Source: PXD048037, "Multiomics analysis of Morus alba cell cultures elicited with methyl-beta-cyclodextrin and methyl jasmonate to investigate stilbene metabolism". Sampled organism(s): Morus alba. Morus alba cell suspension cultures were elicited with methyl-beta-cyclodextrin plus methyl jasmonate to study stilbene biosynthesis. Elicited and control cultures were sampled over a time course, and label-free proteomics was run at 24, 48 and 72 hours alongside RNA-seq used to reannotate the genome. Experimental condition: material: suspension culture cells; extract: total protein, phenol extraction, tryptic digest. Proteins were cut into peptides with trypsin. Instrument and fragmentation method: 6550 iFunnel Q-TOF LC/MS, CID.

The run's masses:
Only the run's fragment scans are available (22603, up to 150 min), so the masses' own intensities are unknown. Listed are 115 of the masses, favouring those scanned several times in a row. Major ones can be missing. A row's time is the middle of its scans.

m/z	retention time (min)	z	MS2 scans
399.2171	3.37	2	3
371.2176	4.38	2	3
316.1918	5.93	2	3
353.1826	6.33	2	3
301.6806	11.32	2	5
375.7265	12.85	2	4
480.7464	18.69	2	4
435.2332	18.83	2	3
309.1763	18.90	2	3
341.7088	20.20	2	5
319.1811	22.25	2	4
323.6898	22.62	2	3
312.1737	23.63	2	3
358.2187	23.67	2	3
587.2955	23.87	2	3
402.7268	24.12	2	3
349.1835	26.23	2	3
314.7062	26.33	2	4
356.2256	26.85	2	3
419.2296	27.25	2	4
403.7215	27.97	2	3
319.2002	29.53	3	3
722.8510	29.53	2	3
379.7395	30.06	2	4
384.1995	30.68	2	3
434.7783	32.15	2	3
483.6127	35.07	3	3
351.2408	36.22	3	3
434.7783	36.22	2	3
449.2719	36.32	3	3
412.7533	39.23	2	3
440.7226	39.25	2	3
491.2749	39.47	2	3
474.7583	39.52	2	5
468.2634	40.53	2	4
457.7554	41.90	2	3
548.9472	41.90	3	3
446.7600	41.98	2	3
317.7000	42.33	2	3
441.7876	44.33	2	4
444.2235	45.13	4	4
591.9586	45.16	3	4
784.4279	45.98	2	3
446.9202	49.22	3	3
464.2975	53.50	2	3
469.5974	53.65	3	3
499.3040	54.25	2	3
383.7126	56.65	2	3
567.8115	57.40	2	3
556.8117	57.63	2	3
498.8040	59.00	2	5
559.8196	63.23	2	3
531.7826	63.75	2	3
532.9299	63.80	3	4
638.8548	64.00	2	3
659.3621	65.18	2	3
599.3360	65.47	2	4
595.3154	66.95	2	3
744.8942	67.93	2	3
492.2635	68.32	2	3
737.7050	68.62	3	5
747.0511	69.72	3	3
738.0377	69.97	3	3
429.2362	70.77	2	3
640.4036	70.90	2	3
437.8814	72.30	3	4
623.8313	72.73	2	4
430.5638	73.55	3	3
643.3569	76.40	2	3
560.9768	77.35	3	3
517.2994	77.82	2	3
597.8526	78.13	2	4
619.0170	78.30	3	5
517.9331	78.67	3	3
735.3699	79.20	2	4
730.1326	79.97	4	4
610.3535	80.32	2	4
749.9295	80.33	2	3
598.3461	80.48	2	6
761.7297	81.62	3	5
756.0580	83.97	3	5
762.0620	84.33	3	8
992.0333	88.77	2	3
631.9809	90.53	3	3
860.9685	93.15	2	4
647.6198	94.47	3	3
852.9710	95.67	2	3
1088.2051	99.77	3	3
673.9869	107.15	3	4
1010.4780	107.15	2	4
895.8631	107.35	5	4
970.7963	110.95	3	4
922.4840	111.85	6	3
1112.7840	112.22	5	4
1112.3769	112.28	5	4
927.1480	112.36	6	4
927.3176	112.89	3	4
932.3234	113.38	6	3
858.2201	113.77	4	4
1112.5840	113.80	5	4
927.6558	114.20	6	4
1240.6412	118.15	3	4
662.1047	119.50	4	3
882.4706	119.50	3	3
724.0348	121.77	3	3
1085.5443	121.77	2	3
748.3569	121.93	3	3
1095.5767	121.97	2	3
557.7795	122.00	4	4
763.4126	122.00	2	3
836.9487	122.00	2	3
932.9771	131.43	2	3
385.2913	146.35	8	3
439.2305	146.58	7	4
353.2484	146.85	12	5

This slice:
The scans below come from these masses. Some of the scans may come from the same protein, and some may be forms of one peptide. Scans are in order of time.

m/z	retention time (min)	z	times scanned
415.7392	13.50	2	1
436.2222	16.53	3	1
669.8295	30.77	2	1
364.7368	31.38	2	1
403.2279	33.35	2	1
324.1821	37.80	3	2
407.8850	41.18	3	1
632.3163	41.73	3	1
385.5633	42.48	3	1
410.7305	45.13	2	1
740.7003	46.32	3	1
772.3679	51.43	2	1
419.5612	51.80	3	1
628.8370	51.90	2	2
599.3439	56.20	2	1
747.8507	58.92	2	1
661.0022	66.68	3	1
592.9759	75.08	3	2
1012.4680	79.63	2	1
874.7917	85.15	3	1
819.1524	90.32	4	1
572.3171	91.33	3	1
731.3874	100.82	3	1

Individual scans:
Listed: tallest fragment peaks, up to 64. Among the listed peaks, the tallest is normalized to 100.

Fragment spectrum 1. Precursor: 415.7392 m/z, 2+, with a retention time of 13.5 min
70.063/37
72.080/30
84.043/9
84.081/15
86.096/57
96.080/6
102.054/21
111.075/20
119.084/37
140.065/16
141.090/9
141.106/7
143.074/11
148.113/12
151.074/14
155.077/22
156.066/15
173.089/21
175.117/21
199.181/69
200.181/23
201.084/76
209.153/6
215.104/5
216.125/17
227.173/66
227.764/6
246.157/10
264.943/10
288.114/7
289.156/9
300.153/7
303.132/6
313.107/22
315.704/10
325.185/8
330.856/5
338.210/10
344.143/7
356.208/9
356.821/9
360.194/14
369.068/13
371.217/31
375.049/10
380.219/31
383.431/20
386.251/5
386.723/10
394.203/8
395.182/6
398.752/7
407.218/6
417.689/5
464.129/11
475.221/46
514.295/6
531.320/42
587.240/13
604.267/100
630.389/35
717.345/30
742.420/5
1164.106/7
Peak assignments:
- y1, 175.117
- y4, 531.320
- y5, 630.389
- y6^2+, 380.219
- b2, 201.084
- b3, 300.153
- y4-NH3, 514.295
- y6-H2O^2+, 371.217
- a2, 173.089
- internal EVD, 344.143
- immonium V, 72.080
- immonium E-H2O, 84.043
- immonium K-NH3, 84.081
- immonium L/I, 86.096
- immonium E, 102.054
Putative peptide: AEVDLKR, 60%

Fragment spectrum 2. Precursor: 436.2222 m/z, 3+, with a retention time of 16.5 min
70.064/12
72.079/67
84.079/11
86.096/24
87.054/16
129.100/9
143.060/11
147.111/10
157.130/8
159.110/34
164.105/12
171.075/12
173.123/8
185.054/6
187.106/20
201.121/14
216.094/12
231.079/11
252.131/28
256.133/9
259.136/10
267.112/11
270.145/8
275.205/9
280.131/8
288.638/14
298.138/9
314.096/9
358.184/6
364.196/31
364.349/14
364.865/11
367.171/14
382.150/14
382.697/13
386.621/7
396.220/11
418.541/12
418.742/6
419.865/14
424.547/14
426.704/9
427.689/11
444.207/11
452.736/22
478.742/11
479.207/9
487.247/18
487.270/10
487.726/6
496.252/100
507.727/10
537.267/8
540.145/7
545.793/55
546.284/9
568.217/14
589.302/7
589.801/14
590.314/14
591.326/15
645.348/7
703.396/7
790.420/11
Peak assignments:
- y1, 147.111
- y5^2+, 288.638
- y8^2+, 452.736
- y9^2+, 496.252
- y10^2+, 545.793
- y10^3+, 364.196
- y11^2+, 589.302
- y1-H2O, 129.100
- y9-H2O^2+, 487.247
- y10-NH3^2+, 537.267
- b3-H2O, 298.138
- immonium V, 72.079
- immonium K-NH3, 84.079
- immonium L/I, 86.096
- immonium N, 87.054
Putative peptide: ESVSKSLADENK, 95%

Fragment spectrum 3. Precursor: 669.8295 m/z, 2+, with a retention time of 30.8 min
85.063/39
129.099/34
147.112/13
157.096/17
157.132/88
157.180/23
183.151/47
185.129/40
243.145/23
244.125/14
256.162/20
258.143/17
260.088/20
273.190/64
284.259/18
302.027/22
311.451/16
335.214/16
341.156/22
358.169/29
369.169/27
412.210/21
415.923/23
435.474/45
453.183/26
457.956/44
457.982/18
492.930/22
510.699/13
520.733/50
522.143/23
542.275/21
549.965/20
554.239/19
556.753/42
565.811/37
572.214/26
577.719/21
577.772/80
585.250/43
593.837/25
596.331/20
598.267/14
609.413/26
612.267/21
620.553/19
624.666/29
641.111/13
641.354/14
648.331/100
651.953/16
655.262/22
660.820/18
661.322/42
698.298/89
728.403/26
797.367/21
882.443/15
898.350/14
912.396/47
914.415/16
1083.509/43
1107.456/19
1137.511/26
Peak assignments:
- y1, 147.112
- y4, 554.239
- y6, 698.298
- y7, 797.367
- y8, 912.396
- y9, 1083.509
- y10^2+, 577.772
- b2, 185.129
- b3, 256.162
- b6, 641.354
- b7, 728.403
- y2-H2O, 258.143
- y10-NH3, 1137.511
- b9-H2O, 882.443
- a2, 157.132
- prec-H2O^2+, 660.820
- prec-NH3^2+, 661.322
- internal SGD, 260.088
- internal AK(+43.01)D, 358.169
Putative peptide: AIAK(+43.01)DVSGDYEK, 90%

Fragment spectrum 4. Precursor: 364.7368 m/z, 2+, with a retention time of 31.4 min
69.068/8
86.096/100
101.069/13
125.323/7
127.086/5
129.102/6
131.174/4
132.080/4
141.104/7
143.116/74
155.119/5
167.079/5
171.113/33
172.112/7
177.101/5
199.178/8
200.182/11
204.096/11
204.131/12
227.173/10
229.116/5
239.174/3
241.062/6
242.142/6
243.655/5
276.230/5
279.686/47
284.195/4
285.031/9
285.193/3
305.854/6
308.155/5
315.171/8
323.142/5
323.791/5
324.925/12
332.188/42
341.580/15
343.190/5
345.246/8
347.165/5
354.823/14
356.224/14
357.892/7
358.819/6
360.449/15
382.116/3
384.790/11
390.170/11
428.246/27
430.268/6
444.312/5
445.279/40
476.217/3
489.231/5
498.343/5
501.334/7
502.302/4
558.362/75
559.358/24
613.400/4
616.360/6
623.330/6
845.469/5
Peak assignments:
- y2, 204.131
- y3, 332.188
- y4, 445.279
- y5, 558.362
- y5^2+, 279.686
- b2, 171.113
- b3, 284.195
- y1-H2O, 129.102
- y3-NH3, 315.171
- y4-NH3, 428.246
- a2, 143.116
- prec-NH3^2+, 356.224
- immonium L/I, 86.096
Putative peptide: GLIIQGK, 70%

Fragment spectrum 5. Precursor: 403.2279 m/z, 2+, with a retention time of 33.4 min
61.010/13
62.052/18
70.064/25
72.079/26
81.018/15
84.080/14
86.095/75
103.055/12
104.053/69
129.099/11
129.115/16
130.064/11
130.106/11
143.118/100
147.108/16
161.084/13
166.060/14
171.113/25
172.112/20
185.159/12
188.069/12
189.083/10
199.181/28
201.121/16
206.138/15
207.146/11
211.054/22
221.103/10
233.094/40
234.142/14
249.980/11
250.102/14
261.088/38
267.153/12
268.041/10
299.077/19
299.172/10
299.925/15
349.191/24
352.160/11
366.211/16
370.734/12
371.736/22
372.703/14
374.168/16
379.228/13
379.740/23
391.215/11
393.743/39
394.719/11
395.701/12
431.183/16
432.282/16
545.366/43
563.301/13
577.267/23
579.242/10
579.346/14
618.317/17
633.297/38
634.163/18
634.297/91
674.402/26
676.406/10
Peak assignments:
- y2, 234.142
- y4, 432.282
- y5, 545.366
- y6, 674.402
- b2, 261.088
- b3, 374.168
- a2, 233.094
- prec-NH3^2+, 394.719
- immonium V, 72.079
- immonium K-NH3, 84.080
- immonium L/I, 86.095
- immonium M, 104.053
Putative peptide: MEIVVSK, 95%

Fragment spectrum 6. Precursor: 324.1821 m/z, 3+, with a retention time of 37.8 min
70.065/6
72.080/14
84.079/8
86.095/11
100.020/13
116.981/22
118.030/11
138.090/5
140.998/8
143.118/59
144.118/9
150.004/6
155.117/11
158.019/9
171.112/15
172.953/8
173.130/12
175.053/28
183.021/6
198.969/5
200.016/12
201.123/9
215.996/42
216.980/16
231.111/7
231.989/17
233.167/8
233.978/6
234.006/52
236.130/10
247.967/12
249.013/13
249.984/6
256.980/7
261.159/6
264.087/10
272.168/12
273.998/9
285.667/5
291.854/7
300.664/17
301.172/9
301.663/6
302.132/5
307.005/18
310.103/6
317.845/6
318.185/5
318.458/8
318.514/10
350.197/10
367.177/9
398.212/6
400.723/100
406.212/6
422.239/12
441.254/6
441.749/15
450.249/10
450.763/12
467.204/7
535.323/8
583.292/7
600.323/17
Peak assignments: no assignments
Putative peptide: no peptide assigned

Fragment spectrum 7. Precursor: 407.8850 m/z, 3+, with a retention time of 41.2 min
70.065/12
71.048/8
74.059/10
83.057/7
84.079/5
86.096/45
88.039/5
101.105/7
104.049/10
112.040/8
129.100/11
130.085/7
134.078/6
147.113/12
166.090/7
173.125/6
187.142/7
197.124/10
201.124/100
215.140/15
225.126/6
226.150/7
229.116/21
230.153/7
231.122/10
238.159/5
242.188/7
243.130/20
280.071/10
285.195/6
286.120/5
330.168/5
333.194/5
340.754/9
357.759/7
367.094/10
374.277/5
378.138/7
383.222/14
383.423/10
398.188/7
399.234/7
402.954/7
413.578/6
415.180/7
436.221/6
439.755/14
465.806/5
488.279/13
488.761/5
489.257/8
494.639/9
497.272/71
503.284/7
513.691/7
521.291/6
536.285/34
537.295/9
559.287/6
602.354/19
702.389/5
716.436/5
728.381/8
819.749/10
Peak assignments:
- y4, 536.285
- y6^2+, 383.222
- y7^2+, 439.755
- y8^2+, 497.272
- b2, 229.116
- y8-NH3^2+, 488.761
- a1, 88.039
- a2, 201.124
- internal LT-CO, 187.142
- internal LT, 215.140
- internal DLT, 330.168
- immonium P, 70.065
- immonium T, 74.059
- immonium L/I, 86.096
Putative peptide: DLDLTKPTYR, 90%

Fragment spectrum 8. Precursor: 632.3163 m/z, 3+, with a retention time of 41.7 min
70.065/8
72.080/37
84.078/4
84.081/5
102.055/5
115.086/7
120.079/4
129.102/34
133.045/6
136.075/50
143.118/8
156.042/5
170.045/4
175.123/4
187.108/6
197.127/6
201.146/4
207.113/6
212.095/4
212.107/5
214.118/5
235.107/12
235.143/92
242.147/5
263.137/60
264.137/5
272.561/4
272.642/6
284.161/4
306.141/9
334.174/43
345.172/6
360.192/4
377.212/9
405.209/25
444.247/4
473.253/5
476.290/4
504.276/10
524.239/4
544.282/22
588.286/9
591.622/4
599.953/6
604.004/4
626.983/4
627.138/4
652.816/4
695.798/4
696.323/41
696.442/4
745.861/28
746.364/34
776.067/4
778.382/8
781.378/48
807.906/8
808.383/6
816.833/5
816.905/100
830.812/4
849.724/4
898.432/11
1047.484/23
Peak assignments:
- y5, 544.282
- y5^2+, 272.642
- y7, 778.382
- y10, 1047.484
- y10^2+, 524.239
- y11^2+, 588.286
- y12^2+, 652.816
- y13^2+, 696.323
- y14^2+, 745.861
- y15^2+, 781.378
- y16^2+, 816.905
- y17^2+, 898.432
- b2, 263.137
- b3, 334.174
- b4, 405.209
- b5, 504.276
- b9^2+, 473.253
- y5-NH3^2+, 264.137
- y16-H2O^2+, 807.906
- b16-H2O^2+, 808.383
- a2, 235.143
- internal VS, 187.108
- internal YA-CO, 207.113
- internal YA, 235.107
- internal AAV, 242.147
- internal YAA, 306.141
- internal SEK, 345.172
- immonium P, 70.065
- immonium V, 72.080
- immonium K-NH3, 84.081
- immonium E, 102.055
- immonium F, 120.079
- immonium Y, 136.075
- y14^2+ isotope, 746.364
Putative peptide: VYAAVSEKPGDSFPNASR, 99%

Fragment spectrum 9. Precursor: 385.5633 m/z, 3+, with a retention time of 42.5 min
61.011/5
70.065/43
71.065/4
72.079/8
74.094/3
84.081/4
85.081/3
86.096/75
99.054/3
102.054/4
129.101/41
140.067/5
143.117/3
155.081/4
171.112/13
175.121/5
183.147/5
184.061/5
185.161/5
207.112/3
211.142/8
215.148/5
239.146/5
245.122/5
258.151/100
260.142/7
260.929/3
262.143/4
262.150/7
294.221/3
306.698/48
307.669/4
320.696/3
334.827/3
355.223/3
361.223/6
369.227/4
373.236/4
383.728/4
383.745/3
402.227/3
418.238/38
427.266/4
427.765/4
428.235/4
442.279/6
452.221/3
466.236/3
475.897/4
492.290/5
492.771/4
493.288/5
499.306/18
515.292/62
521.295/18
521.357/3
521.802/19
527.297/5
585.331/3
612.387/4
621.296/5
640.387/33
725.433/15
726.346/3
Peak assignments:
- y1, 175.121
- y2, 262.150
- y3, 361.223
- y4, 418.238
- y5, 515.292
- y5^2+, 258.151
- y7, 725.433
- y8^2+, 427.266
- y10^2+, 521.295
- b2, 171.112
- b5, 527.297
- b6, 640.387
- b6^2+, 320.696
- b7^2+, 369.227
- y2-NH3, 245.122
- b4-NH3^2+, 207.112
- a2, 143.117
- a5, 499.306
- a6, 612.387
- internal PG, 155.081
- internal MK, 260.142
- immonium P, 70.065
- immonium V, 72.079
- immonium K-NH3, 84.081
- immonium L/I, 86.096
- y10^2+ isotope, 521.802
Putative peptide: LGMKPIPGVSR, 99%

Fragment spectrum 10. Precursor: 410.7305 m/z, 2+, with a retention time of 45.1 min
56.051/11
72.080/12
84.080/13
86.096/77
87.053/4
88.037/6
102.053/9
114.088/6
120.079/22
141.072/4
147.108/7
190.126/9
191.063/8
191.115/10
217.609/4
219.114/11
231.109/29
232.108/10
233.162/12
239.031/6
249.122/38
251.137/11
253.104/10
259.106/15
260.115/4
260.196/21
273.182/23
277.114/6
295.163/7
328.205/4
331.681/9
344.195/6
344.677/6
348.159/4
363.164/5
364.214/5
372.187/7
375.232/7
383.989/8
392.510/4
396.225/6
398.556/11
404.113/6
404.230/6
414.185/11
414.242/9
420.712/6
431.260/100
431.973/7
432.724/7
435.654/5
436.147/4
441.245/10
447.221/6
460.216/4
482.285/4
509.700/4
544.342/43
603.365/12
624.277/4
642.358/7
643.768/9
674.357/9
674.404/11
Peak assignments:
- y2, 260.196
- y4, 431.260
- y5, 544.342
- b2, 277.114
- b4, 447.221
- b2-H2O, 259.106
- b3-H2O, 372.187
- a1, 102.053
- a2, 249.122
- immonium K-NH3, 84.080
- immonium L/I, 86.096
- immonium F, 120.079
Putative peptide: EFLGNLK, 98%

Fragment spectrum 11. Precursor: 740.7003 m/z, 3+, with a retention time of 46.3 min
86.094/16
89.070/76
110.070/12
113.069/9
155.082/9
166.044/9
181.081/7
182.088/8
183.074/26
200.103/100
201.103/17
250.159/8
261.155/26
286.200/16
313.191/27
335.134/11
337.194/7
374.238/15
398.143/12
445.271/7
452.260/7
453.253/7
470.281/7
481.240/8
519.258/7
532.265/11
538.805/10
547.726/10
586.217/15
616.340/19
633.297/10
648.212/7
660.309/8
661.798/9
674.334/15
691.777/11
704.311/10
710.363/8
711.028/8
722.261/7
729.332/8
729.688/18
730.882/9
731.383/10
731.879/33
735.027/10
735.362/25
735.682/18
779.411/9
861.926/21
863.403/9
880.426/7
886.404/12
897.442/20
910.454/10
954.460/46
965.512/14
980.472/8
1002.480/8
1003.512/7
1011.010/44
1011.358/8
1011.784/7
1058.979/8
Peak assignments:
- y2, 261.155
- y3, 374.238
- y4, 445.271
- y6, 616.340
- y7, 779.411
- y9, 980.472
- y15^2+, 861.926
- y16^2+, 897.442
- y17^2+, 954.460
- y18^2+, 1011.010
- y18^3+, 674.334
- b2, 200.103
- b3, 313.191
- y18-NH3^2+, 1002.480
- b2-NH3, 183.074
- b5-NH3, 481.240
- prec-NH3^3+, 735.027
- internal YGN, 335.134
- immonium L/I, 86.094
- immonium H, 110.070
Putative peptide: AQLNATLNHYNNSYGNAINK, 99%

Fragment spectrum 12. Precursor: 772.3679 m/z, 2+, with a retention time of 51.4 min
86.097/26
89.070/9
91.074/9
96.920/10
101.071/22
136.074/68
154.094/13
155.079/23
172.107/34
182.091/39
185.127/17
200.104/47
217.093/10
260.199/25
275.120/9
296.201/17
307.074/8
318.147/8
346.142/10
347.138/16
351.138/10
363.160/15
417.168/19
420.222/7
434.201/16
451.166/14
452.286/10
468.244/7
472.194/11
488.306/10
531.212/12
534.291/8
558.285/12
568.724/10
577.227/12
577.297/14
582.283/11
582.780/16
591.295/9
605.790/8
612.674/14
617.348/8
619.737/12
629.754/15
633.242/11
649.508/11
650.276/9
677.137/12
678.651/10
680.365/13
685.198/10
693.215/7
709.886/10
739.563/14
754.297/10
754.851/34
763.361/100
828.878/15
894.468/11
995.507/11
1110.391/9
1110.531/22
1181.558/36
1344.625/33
Peak assignments:
- y2, 260.199
- y4, 488.306
- y5, 617.348
- y7, 894.468
- y8, 995.507
- y9, 1110.531
- y10, 1181.558
- y10^2+, 591.295
- y11, 1344.625
- b2, 200.104
- b3, 363.160
- b4, 434.201
- b6, 650.276
- y10-H2O^2+, 582.283
- y10-NH3^2+, 582.780
- b2-H2O, 182.091
- b3-NH3, 346.142
- b5-H2O, 531.212
- b6-NH3, 633.242
- a1, 101.071
- a2, 172.107
- prec-H2O^2+, 763.361
- immonium L/I, 86.097
- immonium Y, 136.074
Putative peptide: QAYADTYNEDLLK, 99%

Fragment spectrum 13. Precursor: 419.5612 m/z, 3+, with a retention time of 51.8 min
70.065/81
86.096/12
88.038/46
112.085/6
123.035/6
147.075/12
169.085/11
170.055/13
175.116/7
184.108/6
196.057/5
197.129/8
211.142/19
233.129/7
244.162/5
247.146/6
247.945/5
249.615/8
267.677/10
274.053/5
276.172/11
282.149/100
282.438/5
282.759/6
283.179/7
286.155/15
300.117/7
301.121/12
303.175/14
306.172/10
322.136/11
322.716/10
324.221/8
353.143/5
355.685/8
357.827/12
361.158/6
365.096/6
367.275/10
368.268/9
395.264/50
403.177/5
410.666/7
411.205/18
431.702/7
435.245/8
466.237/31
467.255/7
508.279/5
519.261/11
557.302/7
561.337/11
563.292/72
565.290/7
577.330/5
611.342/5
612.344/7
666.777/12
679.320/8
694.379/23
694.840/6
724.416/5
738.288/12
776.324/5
Peak assignments:
- y1, 175.116
- y2, 303.175
- y3, 466.237
- y4, 563.292
- y4^2+, 282.149
- y7^2+, 431.702
- b4, 395.264
- b7, 694.379
- y2-NH3, 286.155
- b6-H2O, 561.337
- internal PL, 211.142
- internal PSD, 300.117
- immonium P, 70.065
- immonium L/I, 86.096
- immonium D, 88.038
- immonium R-NH3, 112.085
Putative peptide: APLLPSDPYQR, 99%

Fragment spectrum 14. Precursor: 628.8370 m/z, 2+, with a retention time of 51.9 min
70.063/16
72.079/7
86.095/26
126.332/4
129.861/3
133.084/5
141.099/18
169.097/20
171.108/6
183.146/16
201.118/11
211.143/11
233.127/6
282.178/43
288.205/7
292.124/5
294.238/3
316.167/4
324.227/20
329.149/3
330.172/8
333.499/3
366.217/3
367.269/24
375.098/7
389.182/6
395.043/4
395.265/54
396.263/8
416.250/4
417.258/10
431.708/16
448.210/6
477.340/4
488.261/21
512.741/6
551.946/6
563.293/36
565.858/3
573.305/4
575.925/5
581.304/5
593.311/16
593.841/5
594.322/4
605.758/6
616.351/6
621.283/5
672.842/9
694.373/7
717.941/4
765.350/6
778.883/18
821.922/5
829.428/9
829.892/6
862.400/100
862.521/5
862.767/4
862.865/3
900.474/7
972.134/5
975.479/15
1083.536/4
The same neutral mass as scan 13, at another charge and at about the same time. The peaks in common include that scan's b4, b7, y4 and y7^2+.
Peak assignments:
- y4, 563.293
- y6, 765.350
- y7, 862.400
- y7^2+, 431.708
- y8, 975.479
- y10^2+, 593.311
- b2, 169.097
- b3, 282.178
- b4, 395.265
- b7, 694.373
- a4, 367.269
- internal PL, 211.143
- internal PLL, 324.227
- internal PYQ, 389.182
- immonium P, 70.063
- immonium L/I, 86.095
Putative peptide: APLLPSDPYQR, 99%

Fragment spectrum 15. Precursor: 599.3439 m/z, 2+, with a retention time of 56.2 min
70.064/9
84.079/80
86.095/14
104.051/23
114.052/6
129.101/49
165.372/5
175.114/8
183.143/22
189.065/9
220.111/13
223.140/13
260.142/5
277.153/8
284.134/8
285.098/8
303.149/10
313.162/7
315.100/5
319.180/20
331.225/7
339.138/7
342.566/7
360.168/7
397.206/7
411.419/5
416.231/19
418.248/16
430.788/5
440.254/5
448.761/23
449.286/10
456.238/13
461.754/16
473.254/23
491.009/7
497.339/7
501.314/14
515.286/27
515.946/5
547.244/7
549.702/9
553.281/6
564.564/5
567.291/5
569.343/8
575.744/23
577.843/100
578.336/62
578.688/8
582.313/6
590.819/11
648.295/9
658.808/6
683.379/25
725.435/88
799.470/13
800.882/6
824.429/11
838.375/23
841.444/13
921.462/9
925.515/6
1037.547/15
Peak assignments: no assignments
Putative peptide: no peptide assigned

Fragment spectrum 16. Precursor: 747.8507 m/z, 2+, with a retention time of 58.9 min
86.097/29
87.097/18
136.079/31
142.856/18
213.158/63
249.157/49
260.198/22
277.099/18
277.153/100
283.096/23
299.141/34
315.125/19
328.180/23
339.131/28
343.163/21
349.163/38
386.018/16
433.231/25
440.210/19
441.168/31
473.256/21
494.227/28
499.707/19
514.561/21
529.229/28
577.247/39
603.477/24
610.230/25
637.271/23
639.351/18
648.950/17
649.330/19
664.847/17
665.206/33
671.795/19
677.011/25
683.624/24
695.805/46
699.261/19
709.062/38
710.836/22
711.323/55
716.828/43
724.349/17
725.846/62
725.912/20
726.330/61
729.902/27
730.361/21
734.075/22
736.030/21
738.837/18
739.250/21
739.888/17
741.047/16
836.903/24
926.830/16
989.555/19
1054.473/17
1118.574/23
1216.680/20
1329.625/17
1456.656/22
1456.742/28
Peak assignments: no assignments
Putative peptide: unidentified

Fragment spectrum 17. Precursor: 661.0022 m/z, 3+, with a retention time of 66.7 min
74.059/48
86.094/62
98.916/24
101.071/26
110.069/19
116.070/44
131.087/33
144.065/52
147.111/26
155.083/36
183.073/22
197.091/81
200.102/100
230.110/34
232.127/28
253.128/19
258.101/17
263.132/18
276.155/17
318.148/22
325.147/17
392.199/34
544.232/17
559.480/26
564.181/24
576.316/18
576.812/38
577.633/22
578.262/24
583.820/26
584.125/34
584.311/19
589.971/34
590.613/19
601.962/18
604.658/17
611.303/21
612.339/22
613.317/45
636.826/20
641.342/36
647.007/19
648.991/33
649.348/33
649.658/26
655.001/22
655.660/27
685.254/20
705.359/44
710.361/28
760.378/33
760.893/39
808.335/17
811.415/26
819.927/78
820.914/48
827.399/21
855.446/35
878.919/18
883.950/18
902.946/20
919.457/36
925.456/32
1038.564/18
Peak assignments:
- y1, 147.111
- y1^2+, 74.059
- y2, 276.155
- y6^2+, 392.199
- y8, 925.456
- y9, 1038.564
- y10^2+, 576.316
- y12^2+, 705.359
- y14^2+, 819.927
- y15^2+, 883.950
- y16^2+, 919.457
- b1, 144.065
- y13-H2O^2+, 760.378
- y13-NH3^2+, 760.893
- y14-NH3^2+, 811.415
- b2-H2O, 197.091
- b3-H2O, 325.147
- a1, 116.070
- prec-H2O^3+, 655.001
- immonium L/I, 86.094
- immonium Q, 101.071
- immonium H, 110.069
Putative peptide: (+42.01)-TAQTQEELLAAHLEQEK, 99%

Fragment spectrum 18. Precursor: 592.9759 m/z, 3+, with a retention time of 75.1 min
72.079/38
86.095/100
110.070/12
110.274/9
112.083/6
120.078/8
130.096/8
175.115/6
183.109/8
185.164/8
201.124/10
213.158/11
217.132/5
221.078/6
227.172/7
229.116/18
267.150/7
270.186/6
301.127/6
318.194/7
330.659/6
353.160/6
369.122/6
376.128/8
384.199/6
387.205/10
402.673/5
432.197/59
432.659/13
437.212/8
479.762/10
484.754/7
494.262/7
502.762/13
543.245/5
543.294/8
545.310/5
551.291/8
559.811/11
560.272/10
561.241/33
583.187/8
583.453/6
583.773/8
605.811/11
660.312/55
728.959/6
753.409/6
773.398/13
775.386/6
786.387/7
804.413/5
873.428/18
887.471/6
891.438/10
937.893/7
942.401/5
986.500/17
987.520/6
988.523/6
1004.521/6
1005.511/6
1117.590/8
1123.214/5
Peak assignments:
- y3, 432.197
- y4, 561.241
- y5, 660.312
- y5^2+, 330.659
- y6, 773.398
- y6^2+, 387.205
- b3, 384.199
- b7, 804.413
- b8, 891.438
- b9, 1004.521
- b9^2+, 502.762
- b10, 1117.590
- y4-H2O, 543.245
- b7-H2O, 786.387
- b8-H2O, 873.428
- b8-H2O^2+, 437.212
- b9-H2O, 986.500
- internal IV-CO, 185.164
- internal SI, 201.124
- internal IV, 213.158
- internal VE, 229.116
- internal HY, 301.127
- immonium V, 72.079
- immonium L/I, 86.095
- immonium H, 110.070
- immonium F, 120.078
Putative peptide: VFHYGSISLIVEPC(+57.02)R, 99%

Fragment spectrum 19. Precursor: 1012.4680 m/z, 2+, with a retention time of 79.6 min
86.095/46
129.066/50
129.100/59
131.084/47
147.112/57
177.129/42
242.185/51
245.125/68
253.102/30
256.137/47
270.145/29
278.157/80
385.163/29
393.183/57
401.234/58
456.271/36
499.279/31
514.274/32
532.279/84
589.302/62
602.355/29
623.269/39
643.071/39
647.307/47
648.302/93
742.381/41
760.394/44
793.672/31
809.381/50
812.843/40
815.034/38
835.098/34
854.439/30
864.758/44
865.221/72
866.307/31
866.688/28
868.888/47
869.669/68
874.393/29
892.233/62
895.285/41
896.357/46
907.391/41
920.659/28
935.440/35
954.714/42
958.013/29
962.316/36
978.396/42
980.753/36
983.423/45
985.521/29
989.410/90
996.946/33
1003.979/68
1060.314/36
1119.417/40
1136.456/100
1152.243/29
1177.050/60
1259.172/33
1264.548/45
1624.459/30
Peak assignments:
- y1, 147.112
- y2, 278.157
- y3, 393.183
- y5, 623.269
- y9, 1136.456
- y10, 1264.548
- y14^2+, 868.888
- b4, 401.234
- b5, 532.279
- b6, 647.307
- b7, 760.394
- b9, 985.521
- y9-NH3, 1119.417
- b3-H2O, 270.145
- b5-H2O, 514.274
- b7-H2O, 742.381
- immonium L/I, 86.095
Putative peptide: SSILMDIKPWDDETDMK, 99%

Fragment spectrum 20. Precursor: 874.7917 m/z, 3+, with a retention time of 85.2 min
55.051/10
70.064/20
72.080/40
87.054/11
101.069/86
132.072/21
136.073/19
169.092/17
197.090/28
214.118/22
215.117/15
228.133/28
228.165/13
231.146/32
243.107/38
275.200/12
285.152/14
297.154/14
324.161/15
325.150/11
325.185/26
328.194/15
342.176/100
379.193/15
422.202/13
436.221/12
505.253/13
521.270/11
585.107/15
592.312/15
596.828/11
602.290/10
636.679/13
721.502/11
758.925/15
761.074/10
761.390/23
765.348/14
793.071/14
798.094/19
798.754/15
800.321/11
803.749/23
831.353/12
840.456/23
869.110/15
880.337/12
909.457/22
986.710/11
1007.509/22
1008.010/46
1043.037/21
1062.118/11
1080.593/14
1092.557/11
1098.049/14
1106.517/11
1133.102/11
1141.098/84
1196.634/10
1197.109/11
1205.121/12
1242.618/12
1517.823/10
Peak assignments:
- y4, 505.253
- y7, 909.457
- y10^2+, 596.828
- y13^2+, 758.925
- y14^2+, 840.456
- y17^2+, 1007.509
- y18^2+, 1043.037
- y19^2+, 1092.557
- y20^2+, 1141.098
- y21^2+, 1205.121
- y21^3+, 803.749
- b2, 214.118
- b3, 342.176
- b10, 1106.517
- y21-NH3^2+, 1196.634
- b2-NH3, 197.090
- b3-H2O, 324.161
- b3-NH3, 325.150
- b4-NH3, 422.202
- b5-NH3, 521.270
- b6-NH3, 592.312
- prec-NH3^3+, 869.110
- internal LN, 228.133
- internal NQ, 243.107
- internal QPV, 325.185
- internal PVAGNY, 602.290
- immonium P, 70.064
- immonium V, 72.080
- immonium N, 87.054
- immonium Q, 101.069
- immonium Y, 136.073
- y17^2+ isotope, 1008.010
Putative peptide: VNQPVAGNYYPLNLGIYIQDDKK, 90%

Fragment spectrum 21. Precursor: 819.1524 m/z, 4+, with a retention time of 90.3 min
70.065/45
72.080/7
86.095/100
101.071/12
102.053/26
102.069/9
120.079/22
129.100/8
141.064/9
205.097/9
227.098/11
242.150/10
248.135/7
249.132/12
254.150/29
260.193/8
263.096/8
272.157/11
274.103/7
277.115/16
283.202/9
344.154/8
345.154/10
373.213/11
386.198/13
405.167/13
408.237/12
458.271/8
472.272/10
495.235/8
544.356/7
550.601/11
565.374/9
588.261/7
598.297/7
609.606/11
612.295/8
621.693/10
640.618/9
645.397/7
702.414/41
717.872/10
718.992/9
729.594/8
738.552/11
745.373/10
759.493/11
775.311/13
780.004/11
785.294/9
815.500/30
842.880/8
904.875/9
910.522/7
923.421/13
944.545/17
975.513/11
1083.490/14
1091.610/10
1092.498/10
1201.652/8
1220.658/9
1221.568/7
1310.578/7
Peak assignments:
- y2, 260.193
- y5, 544.356
- y6, 645.397
- y7, 702.414
- y8, 815.500
- y9, 944.545
- y10, 1091.610
- b3, 272.157
- b4, 373.213
- b8, 745.373
- y11-H2O, 1201.652
- b2-H2O, 141.064
- b3-H2O, 254.150
- b20-NH3^2+, 1083.490
- internal IQ, 242.150
- internal TDG, 274.103
- internal GTGQ, 344.154
- immonium P, 70.065
- immonium V, 72.080
- immonium L/I, 86.095
- immonium Q, 101.071
- immonium F, 120.079
Putative peptide: GTLTDGTVFDSSYDRNDPIQFELGTGQVIK, 90%

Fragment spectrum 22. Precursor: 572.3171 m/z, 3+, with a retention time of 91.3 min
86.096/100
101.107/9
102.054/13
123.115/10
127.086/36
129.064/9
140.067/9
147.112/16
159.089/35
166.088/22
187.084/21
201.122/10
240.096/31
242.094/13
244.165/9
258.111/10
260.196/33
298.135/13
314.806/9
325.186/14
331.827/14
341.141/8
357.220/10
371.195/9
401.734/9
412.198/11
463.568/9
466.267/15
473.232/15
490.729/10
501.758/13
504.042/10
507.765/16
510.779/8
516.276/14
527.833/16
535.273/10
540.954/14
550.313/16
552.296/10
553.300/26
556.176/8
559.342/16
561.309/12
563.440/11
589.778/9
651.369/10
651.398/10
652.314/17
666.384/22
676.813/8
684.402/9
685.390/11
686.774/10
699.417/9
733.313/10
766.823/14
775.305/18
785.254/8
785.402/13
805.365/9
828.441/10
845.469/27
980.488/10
Peak assignments:
- y1, 147.112
- y2, 260.196
- y5, 559.342
- y7, 845.469
- y8^2+, 516.276
- b2, 258.111
- b3, 371.195
- b6, 684.402
- y6-NH3^2+, 357.220
- y7-NH3, 828.441
- y8-NH3^2+, 507.765
- b2-H2O, 240.096
- b4-H2O, 466.267
- b5-H2O, 553.300
- b6-H2O, 666.384
- a1, 102.054
- internal LS, 201.122
- immonium L/I, 86.096
- immonium K, 101.107
- immonium W, 159.089
Putative peptide: EQILSIWDK(+43.01)AEVIK, 90%

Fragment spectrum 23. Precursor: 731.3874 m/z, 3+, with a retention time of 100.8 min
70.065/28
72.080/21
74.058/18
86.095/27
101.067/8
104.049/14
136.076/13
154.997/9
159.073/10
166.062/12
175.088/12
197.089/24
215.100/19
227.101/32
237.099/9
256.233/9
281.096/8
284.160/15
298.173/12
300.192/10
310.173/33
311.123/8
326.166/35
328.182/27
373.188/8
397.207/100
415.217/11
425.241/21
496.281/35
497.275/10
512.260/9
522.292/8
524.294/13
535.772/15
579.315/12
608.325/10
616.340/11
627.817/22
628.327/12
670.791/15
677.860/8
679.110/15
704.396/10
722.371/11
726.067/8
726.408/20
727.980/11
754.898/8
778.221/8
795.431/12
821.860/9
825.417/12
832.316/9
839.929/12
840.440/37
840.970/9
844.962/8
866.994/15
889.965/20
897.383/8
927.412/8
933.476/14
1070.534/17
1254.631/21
Peak assignments:
- y5, 616.340
- y9, 1070.534
- y9^2+, 535.772
- y11, 1254.631
- y11^2+, 627.817
- y15^2+, 839.929
- b2, 215.100
- b3, 328.182
- b4, 415.217
- b2-H2O, 197.089
- b3-H2O, 310.173
- b4-H2O, 397.207
- b5-H2O, 496.281
- b7-H2O, 722.371
- a3, 300.192
- internal PE, 227.101
- internal SVP, 284.160
- internal SPL, 298.173
- internal VPE, 326.166
- internal PEVVP, 522.292
- immonium P, 70.065
- immonium V, 72.080
- immonium T, 74.058
- immonium L/I, 86.095
Putative peptide: (+42.01)-ATLSVPEVVPSPLEDAEQLR, 90%

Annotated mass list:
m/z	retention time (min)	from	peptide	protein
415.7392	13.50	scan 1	AEVDLKR (uncertain)	Annexin (W9QYY2), if the peptide is right
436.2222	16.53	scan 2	ESVSKSLADENK	a variant or close relative of Glutathione S-transferase (W9QCS7)
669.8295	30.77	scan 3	AIAK(+43.01)DVSGDYEK	Annexin (W9QYY2)
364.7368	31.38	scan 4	GLIIQGK (uncertain)	Lysosomal alpha-mannosidase (W9R0K3), if the peptide is right
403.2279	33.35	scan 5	MEIVVSK	Nitrogen regulatory protein P-II-like protein (W9R4B9)
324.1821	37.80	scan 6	unknown	-
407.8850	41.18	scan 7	DLDLTKPTYR	Small ribosomal subunit protein bS18c (W9RTR0)
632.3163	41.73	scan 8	VYAAVSEKPGDSFPNASR	Elongation factor 1-beta 1 (W9R533)
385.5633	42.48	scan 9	LGMKPIPGVSR	Nascent polypeptide-associated complex subunit alpha-like protein (W9S3Y1)
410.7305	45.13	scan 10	EFLGNLK	a variant or close relative of Glutathione S-transferase (W9QCS7)
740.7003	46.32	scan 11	AQLNATLNHYNNSYGNAINK	Annexin (W9QYY2)
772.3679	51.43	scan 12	QAYADTYNEDLLK	Annexin (W9QYY2)
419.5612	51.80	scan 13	APLLPSDPYQR	Glutathione S-transferase (W9QCS7)
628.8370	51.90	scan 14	APLLPSDPYQR	Glutathione S-transferase (W9QCS7)
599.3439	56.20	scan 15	unknown	-
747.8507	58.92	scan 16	unknown	-
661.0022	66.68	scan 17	(+42.01)-TAQTQEELLAAHLEQEK	Nascent polypeptide-associated complex subunit alpha-like protein (W9S3Y1)
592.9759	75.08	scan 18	VFHYGSISLIVEPC(+57.02)R	fructokinase (W9RP12)
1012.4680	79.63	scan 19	SSILMDIKPWDDETDMK	Elongation factor 1-beta 1 (W9R533)
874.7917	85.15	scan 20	VNQPVAGNYYPLNLGIYIQDDKK	Lysosomal alpha-mannosidase (W9R0K3)
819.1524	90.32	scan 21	GTLTDGTVFDSSYDRNDPIQFELGTGQVIK	peptidylprolyl isomerase (W9RP68)
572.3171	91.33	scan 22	EQILSIWDK(+43.01)AEVIK	fructokinase (W9RP12)
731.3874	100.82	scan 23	(+42.01)-ATLSVPEVVPSPLEDAEQLR	Annexin (W9QYY2)

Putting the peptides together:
- Scans 2, 10, 13 and 14: 3 peptides of Glutathione S-transferase (L484_007415, W9QCS7, Morus notabilis) or of its close relatives.
- Scans 3, 11, 12 and 23: 4 peptides of Annexin (L484_022108, W9QYY2, Morus notabilis). These scans cover residues 2-21, 51-63, 199-218 and 294-305 of its 316 residues. Scan 1 may belong here too.
- Scans 8 and 19: 2 peptides of Elongation factor 1-beta 1 (L484_022530, W9R533, Morus notabilis). These scans cover residues 39-56 and 134-150 of its 222 residues.
- Scans 9 and 17: 2 peptides of Nascent polypeptide-associated complex subunit alpha-like protein (L484_002489, W9S3Y1, Morus notabilis). These scans cover residues 2-18 and 75-85 of its 203 residues.
- Scans 18 and 22: 2 peptides of fructokinase (L484_003616, W9RP12, Morus notabilis). These scans cover residues 140-154 and 190-203 of its 330 residues.